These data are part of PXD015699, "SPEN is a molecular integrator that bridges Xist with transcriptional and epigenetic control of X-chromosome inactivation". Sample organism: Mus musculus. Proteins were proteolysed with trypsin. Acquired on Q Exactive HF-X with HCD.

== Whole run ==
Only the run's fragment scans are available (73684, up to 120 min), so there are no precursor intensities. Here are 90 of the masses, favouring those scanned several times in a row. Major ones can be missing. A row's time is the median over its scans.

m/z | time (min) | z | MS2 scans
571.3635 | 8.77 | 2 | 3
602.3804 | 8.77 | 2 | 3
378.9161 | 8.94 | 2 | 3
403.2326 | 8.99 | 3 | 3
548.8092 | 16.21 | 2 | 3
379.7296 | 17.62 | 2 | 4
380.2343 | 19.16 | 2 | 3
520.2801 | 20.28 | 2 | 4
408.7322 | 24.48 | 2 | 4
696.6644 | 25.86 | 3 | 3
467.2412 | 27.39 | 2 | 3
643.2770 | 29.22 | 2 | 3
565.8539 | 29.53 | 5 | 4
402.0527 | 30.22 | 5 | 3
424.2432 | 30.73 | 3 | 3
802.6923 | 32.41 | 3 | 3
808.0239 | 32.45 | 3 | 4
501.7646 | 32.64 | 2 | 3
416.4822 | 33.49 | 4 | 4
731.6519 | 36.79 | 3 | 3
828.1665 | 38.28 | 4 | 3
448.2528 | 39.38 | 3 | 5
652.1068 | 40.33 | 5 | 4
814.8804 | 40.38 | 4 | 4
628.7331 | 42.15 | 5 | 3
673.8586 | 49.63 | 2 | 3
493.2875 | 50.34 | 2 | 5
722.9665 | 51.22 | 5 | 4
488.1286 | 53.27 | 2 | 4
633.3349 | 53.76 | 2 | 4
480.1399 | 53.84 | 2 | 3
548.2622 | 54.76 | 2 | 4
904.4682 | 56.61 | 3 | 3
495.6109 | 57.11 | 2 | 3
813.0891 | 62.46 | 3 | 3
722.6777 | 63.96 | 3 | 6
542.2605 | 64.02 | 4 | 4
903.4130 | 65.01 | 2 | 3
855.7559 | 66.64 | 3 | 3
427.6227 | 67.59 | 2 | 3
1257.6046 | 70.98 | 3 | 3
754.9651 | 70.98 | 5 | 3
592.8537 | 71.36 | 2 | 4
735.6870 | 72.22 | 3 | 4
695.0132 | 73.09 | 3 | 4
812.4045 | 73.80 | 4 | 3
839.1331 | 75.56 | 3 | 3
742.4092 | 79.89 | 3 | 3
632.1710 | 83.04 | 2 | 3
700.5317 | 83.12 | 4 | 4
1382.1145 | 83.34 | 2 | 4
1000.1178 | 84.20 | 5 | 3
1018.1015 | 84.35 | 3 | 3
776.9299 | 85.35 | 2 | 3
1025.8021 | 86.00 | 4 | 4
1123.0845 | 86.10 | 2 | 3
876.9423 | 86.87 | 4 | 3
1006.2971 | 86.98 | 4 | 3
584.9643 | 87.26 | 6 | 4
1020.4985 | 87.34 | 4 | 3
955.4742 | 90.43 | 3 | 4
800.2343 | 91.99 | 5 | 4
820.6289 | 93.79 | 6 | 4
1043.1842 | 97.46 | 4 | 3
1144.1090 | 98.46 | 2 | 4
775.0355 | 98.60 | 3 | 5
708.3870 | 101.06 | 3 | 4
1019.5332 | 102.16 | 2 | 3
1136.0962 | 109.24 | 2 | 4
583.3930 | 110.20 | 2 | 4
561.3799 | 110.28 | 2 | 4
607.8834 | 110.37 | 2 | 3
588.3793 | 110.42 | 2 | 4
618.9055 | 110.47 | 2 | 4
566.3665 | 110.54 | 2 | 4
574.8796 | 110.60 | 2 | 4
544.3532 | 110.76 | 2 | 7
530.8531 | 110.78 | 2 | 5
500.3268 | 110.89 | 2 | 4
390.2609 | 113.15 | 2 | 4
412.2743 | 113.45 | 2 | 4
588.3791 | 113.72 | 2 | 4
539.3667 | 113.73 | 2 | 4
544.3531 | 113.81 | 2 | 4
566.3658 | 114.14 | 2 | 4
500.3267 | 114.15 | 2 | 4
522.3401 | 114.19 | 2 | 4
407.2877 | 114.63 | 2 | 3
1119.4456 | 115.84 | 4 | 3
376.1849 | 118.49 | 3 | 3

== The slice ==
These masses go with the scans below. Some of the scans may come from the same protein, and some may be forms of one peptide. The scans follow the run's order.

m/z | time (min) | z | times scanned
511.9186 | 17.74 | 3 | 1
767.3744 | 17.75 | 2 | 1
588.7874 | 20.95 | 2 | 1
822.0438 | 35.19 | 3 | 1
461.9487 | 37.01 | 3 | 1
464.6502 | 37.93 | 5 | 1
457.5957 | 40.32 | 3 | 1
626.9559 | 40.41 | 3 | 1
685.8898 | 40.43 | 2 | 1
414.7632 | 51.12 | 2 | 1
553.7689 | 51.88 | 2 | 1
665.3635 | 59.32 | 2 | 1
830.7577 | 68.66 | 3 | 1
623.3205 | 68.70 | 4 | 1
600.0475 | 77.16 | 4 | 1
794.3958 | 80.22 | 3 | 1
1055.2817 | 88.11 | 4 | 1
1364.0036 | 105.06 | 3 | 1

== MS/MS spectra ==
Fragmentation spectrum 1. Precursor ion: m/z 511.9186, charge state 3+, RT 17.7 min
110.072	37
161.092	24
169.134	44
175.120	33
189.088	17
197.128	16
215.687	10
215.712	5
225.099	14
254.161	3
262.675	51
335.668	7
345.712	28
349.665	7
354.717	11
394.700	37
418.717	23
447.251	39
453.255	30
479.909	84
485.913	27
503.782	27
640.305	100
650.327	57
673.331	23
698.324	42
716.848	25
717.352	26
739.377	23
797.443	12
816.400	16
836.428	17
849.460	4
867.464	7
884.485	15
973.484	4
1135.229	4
Matched peaks: 175.120 y1; 640.305 y5; 739.377 y6; 836.428 y7; 418.717 y7++; 973.484 y8; 673.331 y11++; 716.848 y12++; 189.088 b2; 698.324 b6; 349.665 b6++; 161.092 a2; 110.072 immonium H; 717.352 y12++ isotope
Interpretation: TSESRHPVSSQYR, probability 0.99
From: Doublesex- and mab-3-related transcription factor 1 (Dmrt1, Q9QZ59)

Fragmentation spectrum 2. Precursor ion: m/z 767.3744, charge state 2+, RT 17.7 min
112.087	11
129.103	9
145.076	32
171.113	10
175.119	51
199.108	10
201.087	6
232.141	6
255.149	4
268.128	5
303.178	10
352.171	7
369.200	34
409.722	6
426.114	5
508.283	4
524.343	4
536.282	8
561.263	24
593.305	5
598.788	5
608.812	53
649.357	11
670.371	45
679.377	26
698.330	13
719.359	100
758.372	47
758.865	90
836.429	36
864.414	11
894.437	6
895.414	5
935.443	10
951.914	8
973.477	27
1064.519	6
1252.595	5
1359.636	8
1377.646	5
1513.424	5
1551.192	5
Same neutral mass as scan 1, in a different charge state and at about the same time. The peaks in common include scan 1's b6, y1, y7 and y8.
Matched peaks: 175.119 y1; 836.429 y7; 973.477 y8; 608.812 y10++; 561.263 b5; 698.330 b6; 894.437 b8; 598.788 b11++; 1359.636 b12; 758.372 parent-H2O++; 758.865 parent-NH3++; 112.087 immonium R-NH3
Interpretation: TSESRHPVSSQYR, probability 0.99
From: Doublesex- and mab-3-related transcription factor 1 (Dmrt1, Q9QZ59)

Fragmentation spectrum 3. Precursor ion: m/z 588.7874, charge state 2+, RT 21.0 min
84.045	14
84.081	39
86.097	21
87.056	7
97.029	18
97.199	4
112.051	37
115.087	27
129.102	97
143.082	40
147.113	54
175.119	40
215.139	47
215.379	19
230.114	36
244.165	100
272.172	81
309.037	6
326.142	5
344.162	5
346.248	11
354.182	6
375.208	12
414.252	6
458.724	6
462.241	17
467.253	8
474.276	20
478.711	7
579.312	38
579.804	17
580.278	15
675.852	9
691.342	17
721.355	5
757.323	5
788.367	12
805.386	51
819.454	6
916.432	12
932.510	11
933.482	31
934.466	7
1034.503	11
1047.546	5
Matched peaks: 147.113 y1; 244.165 y2; 375.208 y3; 462.241 y4; 691.342 y6; 805.386 y7; 1034.503 y9; 143.082 b2; 129.102 y1-H2O; 788.367 y7-NH3; 916.432 y8-NH3; 354.182 b4-H2O; 115.087 a2; 580.278 parent-NH3++; 84.045 immonium Q-NH3; 84.081 immonium K-NH3; 87.056 immonium N
Interpretation: AATQNTQSMPK, probability 0.99
From: ATP-dependent DNA helicase Q4 (Recql4, Q75NR7)

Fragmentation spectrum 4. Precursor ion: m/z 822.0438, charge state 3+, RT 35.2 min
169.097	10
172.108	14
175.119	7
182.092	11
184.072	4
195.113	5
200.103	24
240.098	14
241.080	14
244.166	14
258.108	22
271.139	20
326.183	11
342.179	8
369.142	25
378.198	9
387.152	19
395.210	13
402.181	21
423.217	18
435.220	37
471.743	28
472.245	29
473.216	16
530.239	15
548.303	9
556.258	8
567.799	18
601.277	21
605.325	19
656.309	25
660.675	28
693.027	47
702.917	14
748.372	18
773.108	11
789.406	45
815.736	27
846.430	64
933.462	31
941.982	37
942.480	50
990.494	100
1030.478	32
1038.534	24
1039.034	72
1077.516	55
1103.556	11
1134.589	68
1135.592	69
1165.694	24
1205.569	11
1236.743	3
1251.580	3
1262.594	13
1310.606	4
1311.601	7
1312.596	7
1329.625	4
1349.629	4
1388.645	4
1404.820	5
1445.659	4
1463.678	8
Matched peaks: 378.198 y4; 435.220 y5; 548.303 y6; 605.325 y7; 789.406 y9; 395.210 y9++; 846.430 y10; 933.462 y11; 1077.516 y13; 1205.569 y15; 1262.594 y16; 1349.629 y17; 1463.678 y19; 200.103 b3; 271.139 b4; 402.181 b5; 473.216 b6; 530.239 b7; 601.277 b8; 1388.645 y18-H2O; 1445.659 y19-H2O; 182.092 b3-H2O; 172.108 a3
Interpretation: AAGAMAGAAGGSGAGGSGGASGSGPSGLGSGSK, probability 0.99
From: Doublesex- and mab-3-related transcription factor 1 (Dmrt1, Q9QZ59)

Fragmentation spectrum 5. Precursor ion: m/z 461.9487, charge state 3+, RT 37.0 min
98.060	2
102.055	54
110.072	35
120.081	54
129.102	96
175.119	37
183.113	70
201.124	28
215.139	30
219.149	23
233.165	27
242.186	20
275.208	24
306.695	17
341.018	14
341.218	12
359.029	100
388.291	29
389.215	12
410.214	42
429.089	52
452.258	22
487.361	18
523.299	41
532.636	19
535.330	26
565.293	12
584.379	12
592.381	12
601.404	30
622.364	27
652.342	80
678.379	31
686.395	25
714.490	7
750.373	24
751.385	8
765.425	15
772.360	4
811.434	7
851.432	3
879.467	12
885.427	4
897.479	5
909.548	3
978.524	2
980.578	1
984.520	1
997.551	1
Matched peaks: 275.208 y2; 388.291 y3; 487.361 y4; 601.404 y5; 714.490 y6; 592.381 y10++; 897.479 b8; 129.102 y1-H2O; 584.379 y5-NH3; 410.214 b4-H2O; 523.299 b5-H2O; 652.342 b6-H2O; 765.425 b7-H2O; 879.467 b8-H2O; 102.055 a1
Interpretation: EAARLEINVLKK, probability 0.99
From: Dual specificity protein kinase CLK3 (Clk3, O35492)

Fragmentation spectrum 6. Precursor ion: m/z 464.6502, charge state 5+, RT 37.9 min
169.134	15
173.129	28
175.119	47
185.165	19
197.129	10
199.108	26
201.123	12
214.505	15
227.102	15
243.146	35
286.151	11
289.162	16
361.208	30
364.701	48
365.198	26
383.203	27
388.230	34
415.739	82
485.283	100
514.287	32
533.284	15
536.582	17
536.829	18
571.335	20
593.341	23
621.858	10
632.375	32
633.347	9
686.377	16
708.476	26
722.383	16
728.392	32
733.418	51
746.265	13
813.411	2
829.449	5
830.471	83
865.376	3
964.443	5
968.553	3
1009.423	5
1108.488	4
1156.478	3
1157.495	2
Matched peaks: 175.119 y1; 571.335 y9++; 621.858 y10++; 686.377 y11++; 533.284 y13+++; 286.151 b2; 383.203 b3; 593.341 b5; 722.383 b6; 813.411 b14++; 365.198 b3-H2O
Interpretation: ERPPIEPEETPPRPSLYRR, probability 0.99
From: Acylglycerol kinase, mitochondrial (Agk, Q9ESW4)

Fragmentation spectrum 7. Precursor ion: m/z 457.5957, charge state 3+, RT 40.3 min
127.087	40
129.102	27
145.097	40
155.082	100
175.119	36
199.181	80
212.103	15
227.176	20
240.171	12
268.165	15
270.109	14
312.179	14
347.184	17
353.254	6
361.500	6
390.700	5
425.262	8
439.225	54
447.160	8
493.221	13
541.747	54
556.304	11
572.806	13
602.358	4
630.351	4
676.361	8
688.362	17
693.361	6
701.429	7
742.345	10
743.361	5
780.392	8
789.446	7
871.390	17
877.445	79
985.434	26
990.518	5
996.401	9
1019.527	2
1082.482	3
Matched peaks: 175.119 y1; 312.179 y2; 425.262 y3; 556.304 y4; 693.361 y5; 347.184 y5++; 780.392 y6; 390.700 y6++; 877.445 y7; 439.225 y7++; 572.806 y10++; 227.176 b2; 199.181 a2; 127.087 GP-CO internal; 155.082 GP internal; 268.165 LGP internal
Interpretation: ILGPIPSHMIHR, probability 0.99
From: Dual specificity protein kinase CLK3 (Clk3, O35492)

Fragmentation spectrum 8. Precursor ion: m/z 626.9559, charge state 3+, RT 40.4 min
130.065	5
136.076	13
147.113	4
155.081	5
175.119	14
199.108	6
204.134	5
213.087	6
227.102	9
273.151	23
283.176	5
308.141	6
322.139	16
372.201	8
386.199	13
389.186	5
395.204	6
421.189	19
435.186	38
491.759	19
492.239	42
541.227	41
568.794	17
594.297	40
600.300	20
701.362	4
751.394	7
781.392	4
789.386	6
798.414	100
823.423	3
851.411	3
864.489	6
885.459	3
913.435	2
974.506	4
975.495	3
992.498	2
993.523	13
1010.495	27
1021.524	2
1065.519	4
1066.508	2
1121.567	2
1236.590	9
Matched peaks: 175.119 y1; 701.362 y5; 798.414 y6; 913.435 y7; 1010.495 y8; 1236.590 y10; 322.139 b4++; 435.186 b6++; 541.227 b8++; 781.392 y6-NH3; 273.151 b4-H3PO4++; 386.199 b6-H3PO4++; 492.239 b8-H3PO4++; 594.297 parent-H3PO4+++; 199.108 PE-CO internal; 213.087 PD internal; 227.102 PE internal; 136.076 immonium Y
Interpretation: RYRS[+79.9663]PEPDPYLSYR, probability 0.90
From: Dual specificity protein kinase CLK3 (Clk3, O35492)

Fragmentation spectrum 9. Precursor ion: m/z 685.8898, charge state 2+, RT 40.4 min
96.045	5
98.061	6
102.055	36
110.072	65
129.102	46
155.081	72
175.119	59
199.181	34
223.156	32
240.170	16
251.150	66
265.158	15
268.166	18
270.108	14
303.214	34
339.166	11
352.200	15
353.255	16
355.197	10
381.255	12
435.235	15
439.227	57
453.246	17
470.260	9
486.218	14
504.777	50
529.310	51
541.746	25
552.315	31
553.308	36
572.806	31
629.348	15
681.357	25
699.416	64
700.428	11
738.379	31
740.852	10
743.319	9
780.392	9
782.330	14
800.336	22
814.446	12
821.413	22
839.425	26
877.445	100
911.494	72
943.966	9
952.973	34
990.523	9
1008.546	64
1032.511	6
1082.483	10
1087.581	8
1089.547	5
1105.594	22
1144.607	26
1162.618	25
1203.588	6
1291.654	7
Same neutral mass as scan 7, at another charge and at about the same time. The peaks in common include that scan's y1, y6, y7, y7++ and y10++.
Matched peaks: 175.119 y1; 780.392 y6; 877.445 y7; 439.227 y7++; 990.523 y8; 1087.581 y9; 1144.607 y10; 572.806 y10++; 629.348 y11++; 199.181 a2; 268.166 LGP internal; 435.235 IPSH internal; 110.072 immonium H
Interpretation: ILGPIPSHMIHR, probability 0.99
From: Dual specificity protein kinase CLK3 (Clk3, O35492)
Probably mixed in: HLTTVEGTPGTTEQEGPPPDGLPEKR [z=4] - 251.150 b2; 303.214 y2; 352.200 b3; 453.246 b4; 529.310 y4; 552.315 b5; 681.357 b6; 699.416 y6; 738.379 b7; 814.446 y7; 839.425 b8; 911.494 y8; 1008.546 y9; 1105.594 y10; 1162.618 y11

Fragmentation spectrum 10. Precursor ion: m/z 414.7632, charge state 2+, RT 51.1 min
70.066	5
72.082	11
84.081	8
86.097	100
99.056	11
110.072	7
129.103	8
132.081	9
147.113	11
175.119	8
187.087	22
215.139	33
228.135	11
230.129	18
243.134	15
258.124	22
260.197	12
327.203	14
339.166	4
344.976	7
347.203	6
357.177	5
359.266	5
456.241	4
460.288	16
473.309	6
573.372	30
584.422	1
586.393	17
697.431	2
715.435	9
Matched peaks: 147.113 y1; 260.197 y2; 359.266 y3; 473.309 y4; 586.393 y5; 715.435 y6; 243.134 b2; 129.103 y1-H2O; 697.431 y6-H2O; 215.139 a2; 228.135 IN internal; 327.203 INV internal; 339.166 EIN-H2O internal; 357.177 EIN internal; 72.082 immonium V; 84.081 immonium K-NH3; 86.097 immonium L/I
Interpretation: LEINVLK, probability 0.99
From: Dual specificity protein kinase CLK3 (Clk3, O35492)

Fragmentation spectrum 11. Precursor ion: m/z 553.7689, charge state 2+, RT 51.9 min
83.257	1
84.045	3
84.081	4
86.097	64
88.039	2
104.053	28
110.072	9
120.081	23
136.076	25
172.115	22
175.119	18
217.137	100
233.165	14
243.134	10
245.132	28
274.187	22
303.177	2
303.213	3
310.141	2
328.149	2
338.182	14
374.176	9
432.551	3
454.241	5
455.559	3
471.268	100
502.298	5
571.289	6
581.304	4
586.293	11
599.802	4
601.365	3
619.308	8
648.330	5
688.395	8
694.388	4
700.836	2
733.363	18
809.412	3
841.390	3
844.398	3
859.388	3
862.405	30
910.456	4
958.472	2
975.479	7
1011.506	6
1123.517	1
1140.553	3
Matched peaks: 175.119 y1; 303.177 y2; 471.268 y4; 586.293 y5; 733.363 y6; 862.405 y7; 975.479 y8; 245.132 b2; 374.176 b3; 454.241 y4-NH3; 844.398 y7-H2O; 958.472 y8-NH3; 217.137 a2; 243.134 LE internal; 84.045 immonium E-H2O; 86.097 immonium L/I; 88.039 immonium D; 104.053 immonium M; 120.081 immonium F
Interpretation: MLEFDPAQR, probability 0.99
From: Dual specificity protein kinase CLK3 (Clk3, O35492)
Probably mixed in: IFYPETTDIYDRK [z=3] - 303.213 y2; 581.304 y4; 694.388 y5; 809.412 y6; 1011.506 y8; 1140.553 y9

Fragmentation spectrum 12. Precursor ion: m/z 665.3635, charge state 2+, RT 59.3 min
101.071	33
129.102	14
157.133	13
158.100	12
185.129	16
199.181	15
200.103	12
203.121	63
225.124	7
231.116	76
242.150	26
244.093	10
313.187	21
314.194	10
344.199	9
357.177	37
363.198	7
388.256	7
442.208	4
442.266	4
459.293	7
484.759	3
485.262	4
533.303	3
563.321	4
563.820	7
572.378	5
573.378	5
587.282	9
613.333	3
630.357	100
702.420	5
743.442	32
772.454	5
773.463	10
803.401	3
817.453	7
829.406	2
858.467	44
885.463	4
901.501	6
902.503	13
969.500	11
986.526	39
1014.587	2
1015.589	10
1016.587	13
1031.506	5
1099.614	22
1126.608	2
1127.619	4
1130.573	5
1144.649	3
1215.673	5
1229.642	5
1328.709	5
Matched peaks: 363.198 y3; 533.303 y5; 630.357 y6; 743.442 y7; 858.467 y8; 986.526 y9; 1099.614 y10; 231.116 b2; 344.199 b3; 587.282 b5; 613.333 y6-NH3; 969.500 y9-NH3; 484.759 y9-H2O++; 203.121 a2; 242.150 IQ internal; 244.093 QD internal; 357.177 IQD internal; 101.071 immonium Q
Interpretation: MVIQDIPAVTSR, probability 0.99
From: Doublesex- and mab-3-related transcription factor 1 (Dmrt1, Q9QZ59)
Probably mixed in: IAQLEAELALQK [z=2] - 185.129 b2; 313.187 b3; 388.256 y3; 459.293 y4; 572.378 y5; 772.454 y7; 901.501 y8; 1014.587 y9

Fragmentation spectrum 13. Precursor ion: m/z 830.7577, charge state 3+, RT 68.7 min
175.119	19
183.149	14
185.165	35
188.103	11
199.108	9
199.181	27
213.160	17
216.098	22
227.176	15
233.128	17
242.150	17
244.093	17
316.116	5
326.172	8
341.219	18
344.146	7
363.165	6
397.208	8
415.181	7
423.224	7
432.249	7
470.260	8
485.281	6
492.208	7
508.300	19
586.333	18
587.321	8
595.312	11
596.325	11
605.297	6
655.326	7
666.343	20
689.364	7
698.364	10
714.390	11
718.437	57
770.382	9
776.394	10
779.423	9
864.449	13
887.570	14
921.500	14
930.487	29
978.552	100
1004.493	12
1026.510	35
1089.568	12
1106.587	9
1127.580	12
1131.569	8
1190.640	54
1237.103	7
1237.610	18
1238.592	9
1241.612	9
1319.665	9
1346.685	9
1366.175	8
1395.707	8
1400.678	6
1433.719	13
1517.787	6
Matched peaks: 175.119 y1; 508.300 y4; 718.437 y6; 978.552 y8; 216.098 b2; 363.165 b3; 492.208 b4; 188.103 a2
Interpretation: NTFEFLKENNFQPYPLPHVR, probability 0.90
From: Dual specificity protein kinase CLK3 (Clk3, O35492)

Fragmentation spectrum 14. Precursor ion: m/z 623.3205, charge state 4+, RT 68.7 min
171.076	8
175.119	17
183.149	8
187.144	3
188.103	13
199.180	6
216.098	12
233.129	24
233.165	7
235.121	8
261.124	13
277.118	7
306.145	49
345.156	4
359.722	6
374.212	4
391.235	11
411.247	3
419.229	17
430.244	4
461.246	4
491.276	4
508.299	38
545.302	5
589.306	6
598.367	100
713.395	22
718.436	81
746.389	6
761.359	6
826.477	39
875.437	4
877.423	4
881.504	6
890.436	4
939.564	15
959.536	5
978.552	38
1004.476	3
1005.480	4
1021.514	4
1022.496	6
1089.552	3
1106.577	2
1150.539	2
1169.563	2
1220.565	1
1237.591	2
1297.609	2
The same neutral mass as scan 13, in a different charge state and at about the same time. The peaks in common include that scan's b2, y1, y4, y6 and y8.
Matched peaks: 175.119 y1; 411.247 y3; 508.299 y4; 718.436 y6; 359.722 y6++; 881.504 y7; 978.552 y8; 216.098 b2; 1237.591 b10; 491.276 y4-NH3; 345.156 b3-H2O; 1220.565 b10-NH3; 188.103 a2
Interpretation: NTFEFLKENNFQPYPLPHVR, probability 0.90
From: Dual specificity protein kinase CLK3 (Clk3, O35492)

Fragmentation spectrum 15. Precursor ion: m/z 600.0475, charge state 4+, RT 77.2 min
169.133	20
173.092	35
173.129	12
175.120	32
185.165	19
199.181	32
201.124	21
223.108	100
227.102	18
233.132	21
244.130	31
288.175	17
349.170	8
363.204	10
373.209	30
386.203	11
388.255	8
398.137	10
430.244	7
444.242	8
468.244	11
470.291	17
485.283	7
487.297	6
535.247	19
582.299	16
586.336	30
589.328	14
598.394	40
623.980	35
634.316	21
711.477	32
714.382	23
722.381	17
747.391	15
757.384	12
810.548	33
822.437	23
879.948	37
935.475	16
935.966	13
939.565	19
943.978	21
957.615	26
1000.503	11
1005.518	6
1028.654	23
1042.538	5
Matched peaks: 175.120 y1; 288.175 y4++; 589.328 y9++; 722.381 y11++; 822.437 y13++; 879.948 y14++; 943.978 y15++; 398.137 b3; 935.475 y15-NH3++; 223.108 a2
Interpretation: SYM[+15.9949]LQDSLEHVQLFDLMRR, probability 0.90
From: Dual specificity protein kinase CLK3 (Clk3, O35492)
Probably mixed in: TAAFVLPILQK [z=2] - 173.092 b2; 244.130 b3; 388.255 y3; 598.394 y5; 711.477 y6; 810.548 y7; 957.615 y8; 1028.654 y9

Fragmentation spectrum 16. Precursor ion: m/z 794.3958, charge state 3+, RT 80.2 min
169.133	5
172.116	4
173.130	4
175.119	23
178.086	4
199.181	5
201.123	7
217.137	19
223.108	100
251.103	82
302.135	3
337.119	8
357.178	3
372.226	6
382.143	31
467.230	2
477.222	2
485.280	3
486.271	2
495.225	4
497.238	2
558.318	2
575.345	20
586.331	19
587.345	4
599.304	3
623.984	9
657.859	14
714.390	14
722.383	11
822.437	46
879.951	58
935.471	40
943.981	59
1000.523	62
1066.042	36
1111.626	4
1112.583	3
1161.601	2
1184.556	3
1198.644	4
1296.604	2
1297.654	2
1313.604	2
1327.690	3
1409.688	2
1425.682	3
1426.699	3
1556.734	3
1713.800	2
Against scan 15, the neutral mass is about 16.00 Da lighter. The peaks in common include that scan's y1, y11++, y13++, y14++ and y15++. Shifted by that mass: that scan's b3 to 382.143.
Matched peaks: 175.119 y1; 575.345 y4; 657.859 y10++; 722.383 y11++; 822.437 y13++; 879.951 y14++; 943.981 y15++; 1000.523 y16++; 1066.042 y17++; 251.103 b2; 382.143 b3; 495.225 b4; 558.318 y4-NH3; 935.471 y15-NH3++; 223.108 a2; 467.230 a4; 173.130 SL-CO internal; 201.123 SL internal; 357.178 LQD internal
Interpretation: SYMLQDSLEHVQLFDLMRR, probability 0.99
From: Dual specificity protein kinase CLK3 (Clk3, O35492)

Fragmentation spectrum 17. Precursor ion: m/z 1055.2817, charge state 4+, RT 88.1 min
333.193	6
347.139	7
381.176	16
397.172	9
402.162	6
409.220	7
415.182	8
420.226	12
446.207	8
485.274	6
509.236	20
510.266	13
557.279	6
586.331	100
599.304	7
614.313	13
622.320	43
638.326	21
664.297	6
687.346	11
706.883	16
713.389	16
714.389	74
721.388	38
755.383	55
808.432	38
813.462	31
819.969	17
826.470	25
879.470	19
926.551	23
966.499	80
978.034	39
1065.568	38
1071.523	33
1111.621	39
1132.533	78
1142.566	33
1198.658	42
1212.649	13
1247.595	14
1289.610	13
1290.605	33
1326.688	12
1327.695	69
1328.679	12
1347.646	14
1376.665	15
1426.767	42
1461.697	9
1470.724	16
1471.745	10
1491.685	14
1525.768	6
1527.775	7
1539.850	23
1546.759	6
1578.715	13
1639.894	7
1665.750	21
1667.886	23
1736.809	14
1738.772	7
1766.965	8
Matched peaks: 333.193 y2; 420.226 y3; 557.279 y4; 755.383 y6; 1071.523 y9; 1142.566 y10; 1289.610 y11; 1376.665 y12; 1491.685 y13; 1578.715 y14; 1665.750 y15; 1736.809 y16; 1132.533 y21++; 1290.605 y24++; 485.274 b4; 614.313 b5; 713.389 b6; 826.470 b7; 706.883 b12++; 819.969 b14++; 978.034 b17++; 415.182 PSET internal; 599.304 PSETLA internal
Interpretation: KDLQEVIELTKDLLSTQPSETLASSDSFASTQPTHSWK, probability 0.99
From: Survival of motor neuron-related-splicing factor 30 (Smndc1, Q8BGT7)

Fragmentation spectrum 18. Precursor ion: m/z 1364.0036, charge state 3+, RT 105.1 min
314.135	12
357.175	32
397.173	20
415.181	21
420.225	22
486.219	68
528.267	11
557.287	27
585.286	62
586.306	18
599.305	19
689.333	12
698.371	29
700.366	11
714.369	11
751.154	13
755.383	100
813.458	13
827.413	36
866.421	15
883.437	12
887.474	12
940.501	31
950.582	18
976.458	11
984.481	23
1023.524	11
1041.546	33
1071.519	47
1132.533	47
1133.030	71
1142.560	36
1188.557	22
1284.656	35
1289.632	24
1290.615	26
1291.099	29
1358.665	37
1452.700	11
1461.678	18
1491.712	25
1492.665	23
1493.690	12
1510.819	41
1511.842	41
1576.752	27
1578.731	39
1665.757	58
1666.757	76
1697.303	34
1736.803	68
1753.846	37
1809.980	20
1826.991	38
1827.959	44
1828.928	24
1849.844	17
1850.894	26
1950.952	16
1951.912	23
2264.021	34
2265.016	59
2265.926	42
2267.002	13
Relative to scan 17, this peptide measures about 128.11 Da lighter. The peaks in common include scan 17's y10, y11, y13, y14, y15, y16, y21++ and y24++. Moved by the same mass: that scan's b6 to 585.286 (b5 here), b7 to 698.371 (b6 here).
Matched peaks: 420.225 y3; 557.287 y4; 755.383 y6; 883.437 y7; 984.481 y8; 1071.519 y9; 1142.560 y10; 1289.632 y11; 1491.712 y13; 1578.731 y14; 1665.757 y15; 1736.803 y16; 1849.844 y17; 1950.952 y18; 2264.021 y21; 1132.533 y21++; 1290.615 y24++; 357.175 b3; 486.219 b4; 585.286 b5; 698.371 b6; 827.413 b7; 940.501 b8; 1041.546 b9; 1284.656 b11; 1510.819 b13; 1826.991 b16; 866.421 y7-NH3; 1358.665 y12-H2O; 1452.700 y27-NH3++; 1023.524 b9-H2O; 1809.980 b16-NH3; 314.135 PSE internal; 415.181 PSET internal; 528.267 PSETL internal; 599.305 PSETLA internal; 1133.030 y21++ isotope; 1666.757 y15 isotope; 2265.016 y21 isotope
Interpretation: DLQEVIELTKDLLSTQPSETLASSDSFASTQPTHSWK, probability 0.99
From: Survival of motor neuron-related-splicing factor 30 (Smndc1, Q8BGT7)

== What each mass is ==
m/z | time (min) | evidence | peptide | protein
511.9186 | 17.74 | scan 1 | TSESRHPVSSQYR | Dmrt1
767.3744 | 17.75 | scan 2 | TSESRHPVSSQYR | Dmrt1
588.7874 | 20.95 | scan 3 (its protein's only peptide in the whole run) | AATQNTQSMPK | Recql4 (rests on one peptide)
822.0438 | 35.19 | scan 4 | AAGAMAGAAGGSGAGGSGGASGSGPSGLGSGSK | Dmrt1
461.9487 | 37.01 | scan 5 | EAARLEINVLKK | Clk3
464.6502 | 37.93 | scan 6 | ERPPIEPEETPPRPSLYRR | Agk
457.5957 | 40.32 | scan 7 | ILGPIPSHMIHR | Clk3
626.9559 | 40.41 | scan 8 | RYRS[+79.9663]PEPDPYLSYR | Clk3
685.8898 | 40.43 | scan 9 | ILGPIPSHMIHR | Clk3
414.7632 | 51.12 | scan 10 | LEINVLK | Clk3
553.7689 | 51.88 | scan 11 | MLEFDPAQR | Clk3
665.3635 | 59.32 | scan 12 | MVIQDIPAVTSR | Dmrt1
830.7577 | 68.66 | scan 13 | NTFEFLKENNFQPYPLPHVR | Clk3
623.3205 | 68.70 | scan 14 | NTFEFLKENNFQPYPLPHVR | Clk3
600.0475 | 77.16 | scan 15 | SYM[+15.9949]LQDSLEHVQLFDLMRR | Clk3
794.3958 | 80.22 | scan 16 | SYMLQDSLEHVQLFDLMRR | Clk3
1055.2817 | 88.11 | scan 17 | KDLQEVIELTKDLLSTQPSETLASSDSFASTQPTHSWK | Smndc1
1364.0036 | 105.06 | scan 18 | DLQEVIELTKDLLSTQPSETLASSDSFASTQPTHSWK | Smndc1

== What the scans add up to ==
- Scans 1, 2, 4 and 12: 3 peptides of Doublesex- and mab-3-related transcription factor 1 (Dmrt1, Q9QZ59). These scans cover residues 34-66, 181-192 and 275-287 of its 374 residues.
- Scans 5, 7, 8, 9, 10, 11, 13, 14, 15 and 16: 7 peptides of Dual specificity protein kinase CLK3 (Clk3, O35492). These scans cover residues 6-19, 196-207, 242-261, 389-400 and 433-460 of its 490 residues.
- Scans 17 and 18: 2 peptides of Survival of motor neuron-related-splicing factor 30 (Smndc1, Q8BGT7). These scans cover residues 37-74 of its 238 residues.